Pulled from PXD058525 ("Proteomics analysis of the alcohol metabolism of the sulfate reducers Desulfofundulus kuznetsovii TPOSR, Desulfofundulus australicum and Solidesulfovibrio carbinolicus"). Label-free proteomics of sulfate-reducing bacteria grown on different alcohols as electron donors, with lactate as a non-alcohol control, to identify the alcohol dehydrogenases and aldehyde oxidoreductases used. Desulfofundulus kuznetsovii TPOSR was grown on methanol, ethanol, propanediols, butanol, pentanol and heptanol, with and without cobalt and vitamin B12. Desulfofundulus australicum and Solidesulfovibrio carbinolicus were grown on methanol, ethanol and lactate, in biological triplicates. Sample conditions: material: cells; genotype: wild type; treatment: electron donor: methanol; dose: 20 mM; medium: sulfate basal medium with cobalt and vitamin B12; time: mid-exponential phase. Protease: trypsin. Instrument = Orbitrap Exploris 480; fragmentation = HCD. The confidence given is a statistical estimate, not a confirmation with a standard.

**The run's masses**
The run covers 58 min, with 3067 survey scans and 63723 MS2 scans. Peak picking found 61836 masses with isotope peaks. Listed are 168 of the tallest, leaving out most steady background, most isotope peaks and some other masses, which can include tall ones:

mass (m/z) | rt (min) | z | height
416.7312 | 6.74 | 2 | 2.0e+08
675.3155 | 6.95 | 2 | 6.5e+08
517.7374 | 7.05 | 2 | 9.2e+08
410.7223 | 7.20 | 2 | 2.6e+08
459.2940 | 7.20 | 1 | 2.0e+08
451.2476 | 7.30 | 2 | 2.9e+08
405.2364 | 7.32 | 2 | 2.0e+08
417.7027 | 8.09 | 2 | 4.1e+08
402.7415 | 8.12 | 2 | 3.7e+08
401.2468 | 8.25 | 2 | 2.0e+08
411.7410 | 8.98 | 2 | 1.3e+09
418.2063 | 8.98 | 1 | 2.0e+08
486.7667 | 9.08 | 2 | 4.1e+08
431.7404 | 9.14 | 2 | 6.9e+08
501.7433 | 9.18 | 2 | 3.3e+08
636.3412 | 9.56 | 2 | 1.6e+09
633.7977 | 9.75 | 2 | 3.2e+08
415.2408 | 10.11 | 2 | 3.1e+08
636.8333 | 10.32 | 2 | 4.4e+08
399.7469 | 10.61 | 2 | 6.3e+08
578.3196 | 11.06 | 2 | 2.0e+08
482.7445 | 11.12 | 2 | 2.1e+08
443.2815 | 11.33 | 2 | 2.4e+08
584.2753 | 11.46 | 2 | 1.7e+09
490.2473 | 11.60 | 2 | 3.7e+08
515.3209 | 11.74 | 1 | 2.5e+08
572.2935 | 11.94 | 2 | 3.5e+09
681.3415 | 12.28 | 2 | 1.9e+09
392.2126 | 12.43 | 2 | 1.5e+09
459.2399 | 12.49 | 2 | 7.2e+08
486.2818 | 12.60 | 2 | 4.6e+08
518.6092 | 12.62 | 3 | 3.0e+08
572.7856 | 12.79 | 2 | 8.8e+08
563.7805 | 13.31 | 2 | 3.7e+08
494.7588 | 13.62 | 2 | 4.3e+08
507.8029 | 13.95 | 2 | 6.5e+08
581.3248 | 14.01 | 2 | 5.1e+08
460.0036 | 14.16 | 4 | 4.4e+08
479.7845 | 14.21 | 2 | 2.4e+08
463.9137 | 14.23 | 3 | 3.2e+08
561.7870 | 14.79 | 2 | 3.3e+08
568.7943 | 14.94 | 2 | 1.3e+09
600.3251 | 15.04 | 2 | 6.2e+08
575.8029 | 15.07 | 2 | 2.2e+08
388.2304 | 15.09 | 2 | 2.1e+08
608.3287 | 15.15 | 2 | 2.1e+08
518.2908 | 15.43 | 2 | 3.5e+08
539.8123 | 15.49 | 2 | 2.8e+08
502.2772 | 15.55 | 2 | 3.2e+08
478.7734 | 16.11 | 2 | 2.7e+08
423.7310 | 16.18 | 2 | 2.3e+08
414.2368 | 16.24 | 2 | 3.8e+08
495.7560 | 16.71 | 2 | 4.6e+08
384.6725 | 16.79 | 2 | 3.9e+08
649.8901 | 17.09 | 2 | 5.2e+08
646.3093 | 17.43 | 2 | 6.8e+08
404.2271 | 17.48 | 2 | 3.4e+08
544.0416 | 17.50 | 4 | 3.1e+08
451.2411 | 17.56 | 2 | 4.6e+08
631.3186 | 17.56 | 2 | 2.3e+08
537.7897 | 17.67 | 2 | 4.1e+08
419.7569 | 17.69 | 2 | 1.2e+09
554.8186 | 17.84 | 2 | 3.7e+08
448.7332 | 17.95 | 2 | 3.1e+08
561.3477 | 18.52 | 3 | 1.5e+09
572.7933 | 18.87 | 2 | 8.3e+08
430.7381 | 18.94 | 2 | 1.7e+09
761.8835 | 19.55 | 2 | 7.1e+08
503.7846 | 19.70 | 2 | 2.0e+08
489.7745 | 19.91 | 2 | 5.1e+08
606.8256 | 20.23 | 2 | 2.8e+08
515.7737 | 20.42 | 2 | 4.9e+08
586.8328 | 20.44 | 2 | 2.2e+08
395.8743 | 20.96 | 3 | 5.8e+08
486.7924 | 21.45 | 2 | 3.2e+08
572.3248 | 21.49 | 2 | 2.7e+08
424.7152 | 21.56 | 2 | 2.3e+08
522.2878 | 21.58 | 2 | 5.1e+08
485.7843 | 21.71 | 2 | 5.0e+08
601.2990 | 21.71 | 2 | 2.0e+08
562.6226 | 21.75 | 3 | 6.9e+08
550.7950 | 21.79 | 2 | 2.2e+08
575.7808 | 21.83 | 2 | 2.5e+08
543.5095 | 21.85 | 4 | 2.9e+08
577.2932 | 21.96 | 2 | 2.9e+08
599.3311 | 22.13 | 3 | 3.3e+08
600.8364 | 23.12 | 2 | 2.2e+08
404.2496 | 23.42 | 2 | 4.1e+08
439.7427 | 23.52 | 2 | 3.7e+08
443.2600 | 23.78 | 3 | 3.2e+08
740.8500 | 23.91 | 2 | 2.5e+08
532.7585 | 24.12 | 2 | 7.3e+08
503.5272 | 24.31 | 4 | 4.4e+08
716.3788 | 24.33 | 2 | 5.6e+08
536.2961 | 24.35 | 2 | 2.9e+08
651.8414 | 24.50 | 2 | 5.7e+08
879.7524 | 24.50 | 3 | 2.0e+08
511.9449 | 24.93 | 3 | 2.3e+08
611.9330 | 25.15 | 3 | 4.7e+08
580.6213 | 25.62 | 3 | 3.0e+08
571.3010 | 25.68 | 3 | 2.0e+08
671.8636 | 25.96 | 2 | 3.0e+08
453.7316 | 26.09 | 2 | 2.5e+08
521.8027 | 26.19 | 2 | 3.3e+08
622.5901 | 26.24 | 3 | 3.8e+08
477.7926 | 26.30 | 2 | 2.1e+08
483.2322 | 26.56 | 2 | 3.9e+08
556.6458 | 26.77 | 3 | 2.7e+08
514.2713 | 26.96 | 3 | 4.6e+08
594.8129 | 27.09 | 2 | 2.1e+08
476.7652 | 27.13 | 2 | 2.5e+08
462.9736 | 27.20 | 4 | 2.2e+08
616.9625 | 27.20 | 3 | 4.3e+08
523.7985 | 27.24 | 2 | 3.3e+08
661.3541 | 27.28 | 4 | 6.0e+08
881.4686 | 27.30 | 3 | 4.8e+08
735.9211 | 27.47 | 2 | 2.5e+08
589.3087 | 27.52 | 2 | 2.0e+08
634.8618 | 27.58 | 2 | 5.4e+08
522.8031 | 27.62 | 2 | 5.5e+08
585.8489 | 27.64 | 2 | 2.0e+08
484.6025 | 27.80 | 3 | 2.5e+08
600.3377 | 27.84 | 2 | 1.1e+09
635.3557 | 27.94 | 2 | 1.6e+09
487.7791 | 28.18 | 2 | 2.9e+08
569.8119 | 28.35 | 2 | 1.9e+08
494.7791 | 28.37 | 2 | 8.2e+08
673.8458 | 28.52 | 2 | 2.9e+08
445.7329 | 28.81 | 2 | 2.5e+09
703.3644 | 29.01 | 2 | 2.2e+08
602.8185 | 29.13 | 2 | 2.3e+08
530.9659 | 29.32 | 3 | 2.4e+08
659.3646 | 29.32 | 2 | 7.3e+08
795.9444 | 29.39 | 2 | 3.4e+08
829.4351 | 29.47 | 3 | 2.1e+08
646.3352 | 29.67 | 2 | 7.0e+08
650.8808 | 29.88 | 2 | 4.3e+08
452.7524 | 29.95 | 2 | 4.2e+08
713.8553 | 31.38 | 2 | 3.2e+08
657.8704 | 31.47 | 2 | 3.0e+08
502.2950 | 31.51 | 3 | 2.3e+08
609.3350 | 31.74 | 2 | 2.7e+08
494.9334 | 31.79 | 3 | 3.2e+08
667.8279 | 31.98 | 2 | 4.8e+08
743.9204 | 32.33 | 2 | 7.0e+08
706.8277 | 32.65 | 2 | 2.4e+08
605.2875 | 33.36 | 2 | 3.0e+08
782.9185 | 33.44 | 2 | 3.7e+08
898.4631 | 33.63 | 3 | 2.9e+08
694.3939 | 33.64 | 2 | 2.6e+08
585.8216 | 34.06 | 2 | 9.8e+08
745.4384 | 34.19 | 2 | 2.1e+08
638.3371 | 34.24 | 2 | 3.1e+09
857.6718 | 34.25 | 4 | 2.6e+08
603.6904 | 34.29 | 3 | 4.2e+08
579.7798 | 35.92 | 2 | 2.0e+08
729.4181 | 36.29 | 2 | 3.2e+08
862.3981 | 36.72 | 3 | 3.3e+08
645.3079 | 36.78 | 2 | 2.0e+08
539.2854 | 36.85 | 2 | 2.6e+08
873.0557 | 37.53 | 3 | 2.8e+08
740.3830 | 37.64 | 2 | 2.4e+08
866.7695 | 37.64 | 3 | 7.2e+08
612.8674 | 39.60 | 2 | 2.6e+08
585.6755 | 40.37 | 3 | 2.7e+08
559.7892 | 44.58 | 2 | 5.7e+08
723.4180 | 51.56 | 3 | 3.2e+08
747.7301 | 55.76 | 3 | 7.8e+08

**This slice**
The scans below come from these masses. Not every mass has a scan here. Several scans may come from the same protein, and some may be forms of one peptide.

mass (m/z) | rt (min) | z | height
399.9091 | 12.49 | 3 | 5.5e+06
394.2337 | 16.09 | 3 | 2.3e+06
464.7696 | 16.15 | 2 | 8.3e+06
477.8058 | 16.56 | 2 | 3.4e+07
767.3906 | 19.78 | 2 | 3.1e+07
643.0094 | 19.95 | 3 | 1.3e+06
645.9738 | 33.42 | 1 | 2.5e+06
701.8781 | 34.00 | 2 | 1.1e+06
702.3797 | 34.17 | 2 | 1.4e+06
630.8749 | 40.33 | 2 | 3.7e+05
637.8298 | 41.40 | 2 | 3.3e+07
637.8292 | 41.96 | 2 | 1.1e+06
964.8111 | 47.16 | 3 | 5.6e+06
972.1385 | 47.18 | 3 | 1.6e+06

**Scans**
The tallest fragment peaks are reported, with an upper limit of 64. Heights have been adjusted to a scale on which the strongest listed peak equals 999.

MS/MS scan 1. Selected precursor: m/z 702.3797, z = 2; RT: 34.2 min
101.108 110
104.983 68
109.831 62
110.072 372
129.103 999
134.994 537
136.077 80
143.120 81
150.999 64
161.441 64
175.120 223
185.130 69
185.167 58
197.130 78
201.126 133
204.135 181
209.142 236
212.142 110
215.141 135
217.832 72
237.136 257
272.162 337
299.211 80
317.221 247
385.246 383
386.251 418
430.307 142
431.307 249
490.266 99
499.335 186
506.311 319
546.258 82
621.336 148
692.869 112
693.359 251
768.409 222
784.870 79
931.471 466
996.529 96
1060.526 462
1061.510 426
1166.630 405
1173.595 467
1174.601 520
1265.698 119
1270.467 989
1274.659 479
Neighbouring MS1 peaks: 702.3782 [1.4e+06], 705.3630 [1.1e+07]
Peptide: KTIEYFDAFLR as its M+1 isotope, confident
Fragment matches:
101.11 a1
136.08 imm(Y)
175.12 y1
212.14 b2-H2O
506.31 y4
621.34 y5
692.87 parent-H2O++
693.36 parent-NH3++
768.41 y6
931.47 y7
1060.53 y8
1173.60 y9
1174.60 y9 M+1
1274.66 y10

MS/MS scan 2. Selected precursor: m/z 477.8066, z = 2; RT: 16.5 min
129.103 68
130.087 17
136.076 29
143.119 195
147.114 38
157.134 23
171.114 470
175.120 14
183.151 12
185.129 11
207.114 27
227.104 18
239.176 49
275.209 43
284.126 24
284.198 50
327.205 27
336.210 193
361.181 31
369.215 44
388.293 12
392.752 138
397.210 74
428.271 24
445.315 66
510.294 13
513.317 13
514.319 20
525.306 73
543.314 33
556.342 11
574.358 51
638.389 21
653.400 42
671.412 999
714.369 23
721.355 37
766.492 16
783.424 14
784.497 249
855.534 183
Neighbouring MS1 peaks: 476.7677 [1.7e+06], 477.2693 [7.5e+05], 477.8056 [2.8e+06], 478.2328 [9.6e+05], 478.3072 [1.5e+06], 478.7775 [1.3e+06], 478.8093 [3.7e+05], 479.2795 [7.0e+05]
Peptide: VALPEGLKK, confident
Fragment matches:
129.10 y1-H2O
130.09 y1-NH3
143.12 a2
147.11 y1
157.13 internal AL-CO
171.11 b2
185.13 internal AL
227.10 internal PE
275.21 y2
284.13 internal PEG
284.20 b3
327.21 y6-H2O++
336.21 y6++
388.29 y3
392.75 y7++
397.21 internal LPEG
428.27 y8++
445.32 y4
510.29 b5
525.31 internal PEGLK
556.34 y5-H2O
574.36 y5
653.40 y6-H2O
671.41 y6
766.49 y7-H2O
784.50 y7
855.53 y8

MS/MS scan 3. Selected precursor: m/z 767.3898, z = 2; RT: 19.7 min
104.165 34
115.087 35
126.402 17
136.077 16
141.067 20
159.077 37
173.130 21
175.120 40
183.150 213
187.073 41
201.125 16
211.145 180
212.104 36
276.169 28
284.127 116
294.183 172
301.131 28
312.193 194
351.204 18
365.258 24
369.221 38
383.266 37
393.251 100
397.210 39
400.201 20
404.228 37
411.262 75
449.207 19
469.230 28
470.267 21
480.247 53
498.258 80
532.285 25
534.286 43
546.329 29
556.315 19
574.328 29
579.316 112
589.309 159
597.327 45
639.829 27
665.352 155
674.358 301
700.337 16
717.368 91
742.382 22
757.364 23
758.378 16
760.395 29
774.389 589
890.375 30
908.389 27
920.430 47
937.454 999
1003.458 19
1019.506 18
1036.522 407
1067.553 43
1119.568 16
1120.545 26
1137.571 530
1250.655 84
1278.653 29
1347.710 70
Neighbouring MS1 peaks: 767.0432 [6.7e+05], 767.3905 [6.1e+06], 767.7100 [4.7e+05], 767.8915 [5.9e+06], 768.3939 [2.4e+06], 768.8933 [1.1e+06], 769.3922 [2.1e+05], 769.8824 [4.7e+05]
Peptide: GEPLTVYGQGQQTR, confident
Fragment matches:
136.08 imm(Y)
159.08 a2
173.13 internal TV-CO
175.12 y1
183.15 internal PL-CO
187.07 b2
201.13 internal TV
211.15 internal PL
276.17 y2
284.13 b3
294.18 internal PLT-H2O
312.19 internal PLT
397.21 b4
404.23 y3
411.26 internal PLTV
469.23 y8++
470.27 a5
480.25 b5-H2O
498.26 b5
532.29 y4
574.33 internal PLTVY
579.32 b6-H2O
589.31 y5
597.33 b6
665.35 y12-H2O++
674.36 y12++
700.34 y6-NH3
717.37 y6
742.38 b7-H2O
757.36 y7-NH3
760.40 b7
774.39 y7
920.43 y8-NH3
937.45 y8
1019.51 y9-NH3
1036.52 y9
1119.57 y10-H2O
1120.55 y10-NH3
1137.57 y10
1250.66 y11
1347.71 y12

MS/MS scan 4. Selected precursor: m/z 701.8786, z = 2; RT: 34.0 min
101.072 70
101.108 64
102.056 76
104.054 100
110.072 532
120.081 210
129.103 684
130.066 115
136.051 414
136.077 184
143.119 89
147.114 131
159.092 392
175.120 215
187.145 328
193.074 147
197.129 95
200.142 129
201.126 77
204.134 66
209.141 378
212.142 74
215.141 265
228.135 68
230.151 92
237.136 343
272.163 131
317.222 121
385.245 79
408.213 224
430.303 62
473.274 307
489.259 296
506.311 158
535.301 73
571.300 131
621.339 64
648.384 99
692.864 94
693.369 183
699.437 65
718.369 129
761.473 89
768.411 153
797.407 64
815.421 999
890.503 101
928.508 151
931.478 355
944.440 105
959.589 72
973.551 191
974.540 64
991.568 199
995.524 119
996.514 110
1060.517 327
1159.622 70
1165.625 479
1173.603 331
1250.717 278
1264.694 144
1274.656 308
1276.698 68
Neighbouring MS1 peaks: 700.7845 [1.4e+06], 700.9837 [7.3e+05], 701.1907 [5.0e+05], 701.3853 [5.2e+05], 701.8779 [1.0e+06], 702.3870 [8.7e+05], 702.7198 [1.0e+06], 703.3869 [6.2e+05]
Peptide: KTIEYFDAFLR, confident
Fragment matches:
101.11 a1
102.06 imm(E)
120.08 imm(F)
136.08 imm(Y)
175.12 y1
212.14 b2-H2O
230.15 b2
506.31 y4
621.34 y5
692.86 parent-H2O++
693.37 parent-NH3++
768.41 y6
931.48 y7
1060.52 y8
1173.60 y9
1274.66 y10

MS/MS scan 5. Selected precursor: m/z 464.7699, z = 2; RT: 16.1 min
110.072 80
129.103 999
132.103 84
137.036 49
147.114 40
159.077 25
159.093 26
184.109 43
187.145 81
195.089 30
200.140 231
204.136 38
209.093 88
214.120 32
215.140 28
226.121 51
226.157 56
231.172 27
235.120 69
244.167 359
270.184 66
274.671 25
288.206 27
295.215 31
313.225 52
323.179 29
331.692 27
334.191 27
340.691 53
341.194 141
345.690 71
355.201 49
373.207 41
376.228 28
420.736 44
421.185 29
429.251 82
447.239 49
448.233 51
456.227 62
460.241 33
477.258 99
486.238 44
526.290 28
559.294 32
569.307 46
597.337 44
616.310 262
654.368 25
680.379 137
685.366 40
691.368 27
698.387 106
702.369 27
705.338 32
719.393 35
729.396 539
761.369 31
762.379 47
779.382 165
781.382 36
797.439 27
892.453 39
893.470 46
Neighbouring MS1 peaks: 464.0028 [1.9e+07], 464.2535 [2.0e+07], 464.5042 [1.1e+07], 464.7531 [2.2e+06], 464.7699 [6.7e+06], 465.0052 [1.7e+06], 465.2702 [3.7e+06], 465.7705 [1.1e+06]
Peptide: AKLGWEPK, confident
Fragment matches:
129.10 y1-H2O
147.11 y1
159.09 imm(W)
200.14 b2
226.16 y2-H2O
244.17 y2
295.22 b3-H2O
313.23 b3
355.20 y3-H2O
373.21 y3
420.74 y7-NH3++
429.25 y7++
486.24 internal LGWE
559.29 y4
616.31 y5
685.37 b6
729.40 y6

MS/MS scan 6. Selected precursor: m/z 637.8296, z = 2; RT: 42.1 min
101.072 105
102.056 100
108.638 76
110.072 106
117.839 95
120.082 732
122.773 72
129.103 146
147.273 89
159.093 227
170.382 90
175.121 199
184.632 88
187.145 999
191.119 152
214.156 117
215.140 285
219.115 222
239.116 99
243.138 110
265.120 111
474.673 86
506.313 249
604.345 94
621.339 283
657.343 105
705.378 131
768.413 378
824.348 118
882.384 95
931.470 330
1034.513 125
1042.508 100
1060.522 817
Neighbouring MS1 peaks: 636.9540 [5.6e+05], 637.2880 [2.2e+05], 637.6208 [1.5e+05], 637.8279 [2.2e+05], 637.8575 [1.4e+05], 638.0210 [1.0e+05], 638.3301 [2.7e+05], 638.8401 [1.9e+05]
Against scan 4, this peptide measures about 128.10 Da lighter. Shared peaks include scan 4's y1, y4, y5, y6, y7 and y8.
Peptide: TIEYFDAFLR, confident
Fragment matches:
102.06 imm(E)
120.08 imm(F)
175.12 y1
187.15 a2
191.12 internal AF-CO
215.14 b2
219.12 internal AF
243.14 internal IE
506.31 y4
621.34 y5
768.41 y6
931.47 y7
1042.51 y8-H2O
1060.52 y8

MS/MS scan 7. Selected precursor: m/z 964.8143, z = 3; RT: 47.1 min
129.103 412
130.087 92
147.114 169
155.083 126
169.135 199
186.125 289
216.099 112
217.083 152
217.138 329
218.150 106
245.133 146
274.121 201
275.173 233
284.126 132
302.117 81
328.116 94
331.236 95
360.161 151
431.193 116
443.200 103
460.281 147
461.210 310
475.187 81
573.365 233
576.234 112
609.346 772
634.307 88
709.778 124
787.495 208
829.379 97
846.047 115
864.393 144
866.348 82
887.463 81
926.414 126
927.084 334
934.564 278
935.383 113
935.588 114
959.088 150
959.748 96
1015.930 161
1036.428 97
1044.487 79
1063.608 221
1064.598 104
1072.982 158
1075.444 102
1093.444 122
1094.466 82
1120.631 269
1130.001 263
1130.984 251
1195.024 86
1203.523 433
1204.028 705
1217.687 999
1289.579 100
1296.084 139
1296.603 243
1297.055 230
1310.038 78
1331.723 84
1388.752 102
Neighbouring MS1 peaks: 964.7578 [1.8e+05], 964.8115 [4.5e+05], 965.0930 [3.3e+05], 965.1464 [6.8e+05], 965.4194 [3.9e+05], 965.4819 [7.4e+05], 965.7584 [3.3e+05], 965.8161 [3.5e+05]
Peptide: LMDTPDDFTGPVNTGNPGEFTILELAK, confident
Fragment matches:
129.10 y1-H2O
130.09 y1-NH3
147.11 y1
155.08 internal GP
216.10 internal NT
217.08 internal DT
217.14 a2
218.15 y2
245.13 b2
284.13 internal PGE
328.12 internal PDD
331.24 y3
360.16 b3
431.19 internal PGEF
443.20 b4-H2O
460.28 y4
461.21 b4
475.19 internal PDDF
573.37 y5
576.23 internal PDDFT
609.35 y11++
787.50 y7
934.56 y8
935.38 b8
1036.43 b9
1063.61 y9
1075.44 b10-H2O
1093.44 b10
1120.63 y10
1217.69 y11
1289.58 b12
1331.72 y12
1388.75 y13

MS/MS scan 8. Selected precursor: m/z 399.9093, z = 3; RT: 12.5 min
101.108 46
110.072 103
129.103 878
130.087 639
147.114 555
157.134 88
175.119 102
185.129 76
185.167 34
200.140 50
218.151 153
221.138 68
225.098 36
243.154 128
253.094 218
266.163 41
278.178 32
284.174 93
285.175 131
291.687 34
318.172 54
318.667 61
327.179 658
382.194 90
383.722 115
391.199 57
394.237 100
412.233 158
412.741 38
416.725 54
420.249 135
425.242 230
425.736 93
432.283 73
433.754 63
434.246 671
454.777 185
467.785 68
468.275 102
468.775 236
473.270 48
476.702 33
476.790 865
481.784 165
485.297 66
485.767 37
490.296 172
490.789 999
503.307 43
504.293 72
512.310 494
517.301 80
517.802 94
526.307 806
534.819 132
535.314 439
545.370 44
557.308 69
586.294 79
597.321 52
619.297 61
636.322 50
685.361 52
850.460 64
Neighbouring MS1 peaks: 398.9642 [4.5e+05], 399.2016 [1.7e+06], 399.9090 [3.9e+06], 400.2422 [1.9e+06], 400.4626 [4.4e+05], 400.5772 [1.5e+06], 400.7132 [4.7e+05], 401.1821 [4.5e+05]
Peptide: QRRPDITLAK, confident
Fragment matches:
101.11 imm(K)
129.10 y1-H2O
130.09 y1-NH3
147.11 y1
157.13 internal LA-CO
185.13 internal LA
200.14 y2-H2O
218.15 y2
221.14 b3++
318.17 b5-H2O++
318.67 b5-NH3++
327.18 b5++
383.72 b6++
394.24 parent-NH3+++
425.24 b7-H2O++
425.74 b7-NH3++
432.28 y4
434.25 b7++
481.78 b8-H2O++
490.79 b8++
517.30 b9-H2O++
517.80 b9-H2O++ M+1
526.31 b9++
545.37 y5
636.32 b5-NH3
850.46 b7-NH3

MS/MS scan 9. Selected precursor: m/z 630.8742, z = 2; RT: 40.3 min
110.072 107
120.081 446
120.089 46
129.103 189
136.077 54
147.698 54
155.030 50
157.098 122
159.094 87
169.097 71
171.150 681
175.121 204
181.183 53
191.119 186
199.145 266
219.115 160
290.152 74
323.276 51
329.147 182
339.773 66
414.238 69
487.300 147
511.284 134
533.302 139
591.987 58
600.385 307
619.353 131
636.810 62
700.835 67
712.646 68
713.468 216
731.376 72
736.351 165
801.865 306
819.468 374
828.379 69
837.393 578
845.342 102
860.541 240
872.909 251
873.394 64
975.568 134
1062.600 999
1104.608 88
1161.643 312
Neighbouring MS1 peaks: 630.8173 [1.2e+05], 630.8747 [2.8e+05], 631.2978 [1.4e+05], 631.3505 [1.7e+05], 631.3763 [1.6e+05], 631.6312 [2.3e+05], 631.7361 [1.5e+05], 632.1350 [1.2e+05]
Peptide: VVSN[+0.9840]FIIQALR, confident
Fragment matches:
120.08 imm(F)
171.15 a2
175.12 y1
199.15 b2
487.30 y4
600.39 y5
713.47 y6
860.54 y7
975.57 y8
1062.60 y9

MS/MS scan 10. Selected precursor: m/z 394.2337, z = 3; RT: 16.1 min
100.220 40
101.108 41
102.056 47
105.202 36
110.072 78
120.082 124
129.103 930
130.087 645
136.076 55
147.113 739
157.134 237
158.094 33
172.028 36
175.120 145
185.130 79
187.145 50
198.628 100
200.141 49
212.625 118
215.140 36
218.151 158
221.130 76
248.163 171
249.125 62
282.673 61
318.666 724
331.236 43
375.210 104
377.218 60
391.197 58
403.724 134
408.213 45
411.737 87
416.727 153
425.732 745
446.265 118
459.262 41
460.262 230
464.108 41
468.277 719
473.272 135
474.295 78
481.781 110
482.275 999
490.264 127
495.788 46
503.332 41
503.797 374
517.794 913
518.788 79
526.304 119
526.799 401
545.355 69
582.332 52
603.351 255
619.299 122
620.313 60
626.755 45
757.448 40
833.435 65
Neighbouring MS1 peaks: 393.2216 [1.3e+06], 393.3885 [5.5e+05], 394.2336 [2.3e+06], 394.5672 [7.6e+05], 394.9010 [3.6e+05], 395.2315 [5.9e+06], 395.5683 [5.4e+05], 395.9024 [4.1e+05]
Against scan 8, the neutral mass is about 17.03 Da lighter. Recurring here: scan 8's y1 and y2. Moved by the same mass, divided by the ion's charge: that scan's b3++ to 212.63, b5++ to 318.67, b6++ to 375.21, b7++ to 425.73, b8++ to 482.28.
Peptide: [-17.0265]-QRRPDITLAK, confident
Fragment matches:
101.11 imm(K)
129.10 y1-H2O
130.09 y1-NH3
147.11 y1
157.13 internal LA-CO
185.13 internal LA
187.15 internal IT-CO
200.14 y2-H2O
212.63 b3++
215.14 internal IT
218.15 y2
318.67 b5++
331.24 y3
375.21 b6++
416.73 b7-H2O++
425.73 b7++
473.27 b8-H2O++
482.28 b8++
517.79 b9++
619.30 b5-NH3
757.45 y7
833.44 b7-NH3

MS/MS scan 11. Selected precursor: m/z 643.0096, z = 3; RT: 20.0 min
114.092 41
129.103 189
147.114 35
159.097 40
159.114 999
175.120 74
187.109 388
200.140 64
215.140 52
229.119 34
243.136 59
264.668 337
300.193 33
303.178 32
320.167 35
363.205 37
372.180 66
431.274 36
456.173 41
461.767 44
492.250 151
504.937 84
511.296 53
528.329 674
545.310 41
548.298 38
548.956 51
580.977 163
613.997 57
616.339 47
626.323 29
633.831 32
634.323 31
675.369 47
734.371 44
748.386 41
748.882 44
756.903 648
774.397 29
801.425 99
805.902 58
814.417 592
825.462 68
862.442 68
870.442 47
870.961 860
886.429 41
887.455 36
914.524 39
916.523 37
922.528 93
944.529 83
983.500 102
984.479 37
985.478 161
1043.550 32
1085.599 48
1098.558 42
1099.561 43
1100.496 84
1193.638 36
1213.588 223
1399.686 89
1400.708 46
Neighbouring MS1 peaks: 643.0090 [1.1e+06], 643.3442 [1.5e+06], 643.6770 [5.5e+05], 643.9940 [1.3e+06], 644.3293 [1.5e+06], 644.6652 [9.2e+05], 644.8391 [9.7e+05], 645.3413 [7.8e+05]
Peptide: SVIDYRPLPQDDPKQR, confident
Fragment matches:
159.11 a2
175.12 y1
187.11 b2
229.12 internal ID
264.67 y4++
300.19 b3
303.18 y2
431.27 y3
456.17 internal PQDD
492.25 y8++
511.30 y4-NH3
528.33 y4
580.98 y14+++
614.00 y15+++
626.32 y5-NH3
633.83 b11-H2O++
634.32 b11-NH3++
675.37 y11++
748.39 y12-NH3++
748.88 b13++
756.90 y12++
805.90 y13-NH3++
814.42 y13++
862.44 y14-NH3++
870.96 y14++
886.43 y7
916.52 a8
944.53 b8
983.50 y8
1193.64 y10
1399.69 b12
Likely co-fragmented peptide: LEEINAAGGINGK/2 at m/z 643.35, with y1 147.11, b2 243.14, b3 372.18, y6 545.31, y9 801.43, y11 1043.55

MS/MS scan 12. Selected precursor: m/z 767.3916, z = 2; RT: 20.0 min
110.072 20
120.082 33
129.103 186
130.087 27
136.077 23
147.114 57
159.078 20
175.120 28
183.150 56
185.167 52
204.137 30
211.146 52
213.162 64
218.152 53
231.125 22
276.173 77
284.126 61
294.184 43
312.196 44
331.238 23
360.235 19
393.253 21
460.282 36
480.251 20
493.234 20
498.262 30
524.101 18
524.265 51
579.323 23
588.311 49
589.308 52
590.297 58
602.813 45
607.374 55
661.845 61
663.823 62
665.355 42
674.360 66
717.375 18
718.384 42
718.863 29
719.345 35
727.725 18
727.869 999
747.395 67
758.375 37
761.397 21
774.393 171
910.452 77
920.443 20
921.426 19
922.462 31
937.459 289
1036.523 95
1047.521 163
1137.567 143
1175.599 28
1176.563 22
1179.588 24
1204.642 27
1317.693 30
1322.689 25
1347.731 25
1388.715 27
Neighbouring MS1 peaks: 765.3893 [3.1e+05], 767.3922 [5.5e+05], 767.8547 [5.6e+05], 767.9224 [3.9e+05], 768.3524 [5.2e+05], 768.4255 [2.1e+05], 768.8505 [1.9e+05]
The same precursor as scan 3 and at about the same time. The peaks in common include scan 3's y5, y6, y7, y8, y9, y10, y12 and y12++.
Peptide: GEPLTVYGQGQQTR, confident
Fragment matches:
136.08 imm(Y)
159.08 a2
175.12 y1
276.17 y2
284.13 b3
294.18 internal PLT-H2O
312.20 internal PLT
480.25 b5-H2O
498.26 b5
579.32 b6-H2O
589.31 y5
665.36 y12-H2O++
674.36 y12++
717.38 y6
758.38 parent-H2O++
774.39 y7
920.44 y8-NH3
937.46 y8
1036.52 y9
1137.57 y10
1347.73 y12

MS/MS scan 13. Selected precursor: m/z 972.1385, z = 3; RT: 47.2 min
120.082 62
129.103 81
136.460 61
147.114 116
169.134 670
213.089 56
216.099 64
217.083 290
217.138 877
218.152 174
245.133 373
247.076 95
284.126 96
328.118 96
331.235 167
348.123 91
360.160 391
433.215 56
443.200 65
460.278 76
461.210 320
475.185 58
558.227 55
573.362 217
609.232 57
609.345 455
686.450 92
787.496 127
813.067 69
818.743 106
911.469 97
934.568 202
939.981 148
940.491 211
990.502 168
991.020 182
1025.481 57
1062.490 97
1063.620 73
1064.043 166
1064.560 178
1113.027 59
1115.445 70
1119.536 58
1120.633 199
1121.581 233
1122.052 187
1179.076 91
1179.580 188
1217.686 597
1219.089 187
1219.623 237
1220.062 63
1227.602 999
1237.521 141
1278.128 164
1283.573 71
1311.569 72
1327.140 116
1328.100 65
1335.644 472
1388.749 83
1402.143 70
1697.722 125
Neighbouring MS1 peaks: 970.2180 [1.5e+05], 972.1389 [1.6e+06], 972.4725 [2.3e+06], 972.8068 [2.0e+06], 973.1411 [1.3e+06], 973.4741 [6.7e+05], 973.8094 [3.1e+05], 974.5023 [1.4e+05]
Peptide: none found

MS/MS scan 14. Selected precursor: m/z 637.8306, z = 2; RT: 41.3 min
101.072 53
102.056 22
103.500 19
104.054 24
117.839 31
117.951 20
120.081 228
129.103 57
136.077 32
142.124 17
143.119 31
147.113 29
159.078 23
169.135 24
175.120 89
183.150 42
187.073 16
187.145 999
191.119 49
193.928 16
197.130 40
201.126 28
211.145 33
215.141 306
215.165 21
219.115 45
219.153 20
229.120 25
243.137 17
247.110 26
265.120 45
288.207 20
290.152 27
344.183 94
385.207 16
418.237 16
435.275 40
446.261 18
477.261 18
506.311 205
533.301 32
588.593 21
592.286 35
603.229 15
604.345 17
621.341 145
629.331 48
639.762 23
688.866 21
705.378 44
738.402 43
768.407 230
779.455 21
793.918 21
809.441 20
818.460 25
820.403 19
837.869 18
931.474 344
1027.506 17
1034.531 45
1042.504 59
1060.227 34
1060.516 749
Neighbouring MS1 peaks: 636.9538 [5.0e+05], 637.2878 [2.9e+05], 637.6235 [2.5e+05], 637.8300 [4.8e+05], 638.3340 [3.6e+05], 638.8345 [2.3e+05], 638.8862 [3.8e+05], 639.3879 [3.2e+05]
The same precursor as scan 6. Recurring here: scan 6's b2, y1, y4, y5, y6, y7 and y8.
Peptide: TIEYFDAFLR, confident
Fragment matches:
102.06 imm(E)
120.08 imm(F)
136.08 imm(Y)
159.08 internal DA-CO
175.12 y1
187.07 internal DA
187.15 a2
191.12 internal AF-CO
197.13 b2-H2O
215.14 b2
219.12 internal AF
243.14 internal IE
288.21 y2
344.18 b3
435.28 y3
506.31 y4
621.34 y5
768.41 y6
931.47 y7
1042.50 y8-H2O
1060.52 y8

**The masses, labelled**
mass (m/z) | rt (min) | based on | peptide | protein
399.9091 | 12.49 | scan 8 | QRRPDITLAK | UDP-glucuronate decarboxylase (A0A4P6HMN3)
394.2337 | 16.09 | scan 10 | [-17.0265]-QRRPDITLAK | UDP-glucuronate decarboxylase (A0A4P6HMN3)
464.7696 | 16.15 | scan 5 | AKLGWEPK | UDP-glucuronate decarboxylase (A0A4P6HMN3)
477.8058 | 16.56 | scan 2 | VALPEGLKK | UDP-glucuronate decarboxylase (A0A4P6HMN3)
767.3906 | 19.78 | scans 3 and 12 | GEPLTVYGQGQQTR | UDP-glucuronate decarboxylase (A0A4P6HMN3)
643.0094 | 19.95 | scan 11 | SVIDYRPLPQDDPKQR | UDP-glucuronate decarboxylase (A0A4P6HMN3)
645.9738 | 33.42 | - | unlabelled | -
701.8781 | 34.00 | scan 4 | KTIEYFDAFLR | UDP-glucuronate decarboxylase (A0A4P6HMN3)
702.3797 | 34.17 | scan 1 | KTIEYFDAFLR as its M+1 isotope | UDP-glucuronate decarboxylase (A0A4P6HMN3)
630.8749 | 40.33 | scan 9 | VVSN[+0.9840]FIIQALR | UDP-glucuronate decarboxylase (A0A4P6HMN3)
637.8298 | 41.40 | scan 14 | TIEYFDAFLR | UDP-glucuronate decarboxylase (A0A4P6HMN3)
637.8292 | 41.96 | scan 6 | TIEYFDAFLR | UDP-glucuronate decarboxylase (A0A4P6HMN3)
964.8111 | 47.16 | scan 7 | LMDTPDDFTGPVNTGNPGEFTILELAK | UDP-glucuronate decarboxylase (A0A4P6HMN3)
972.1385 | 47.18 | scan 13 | unlabelled | -

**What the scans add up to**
- Scans 1, 2, 3, 4, 5, 6, 7, 8, 9, 10, 11, 12 and 14: 9 peptides of UDP-glucuronate decarboxylase (C3Y92_03565, A0A4P6HMN3, Solidesulfovibrio carbinolicus). These scans cover residues 189-213, 228-254 and 264-314 of its 316 residues.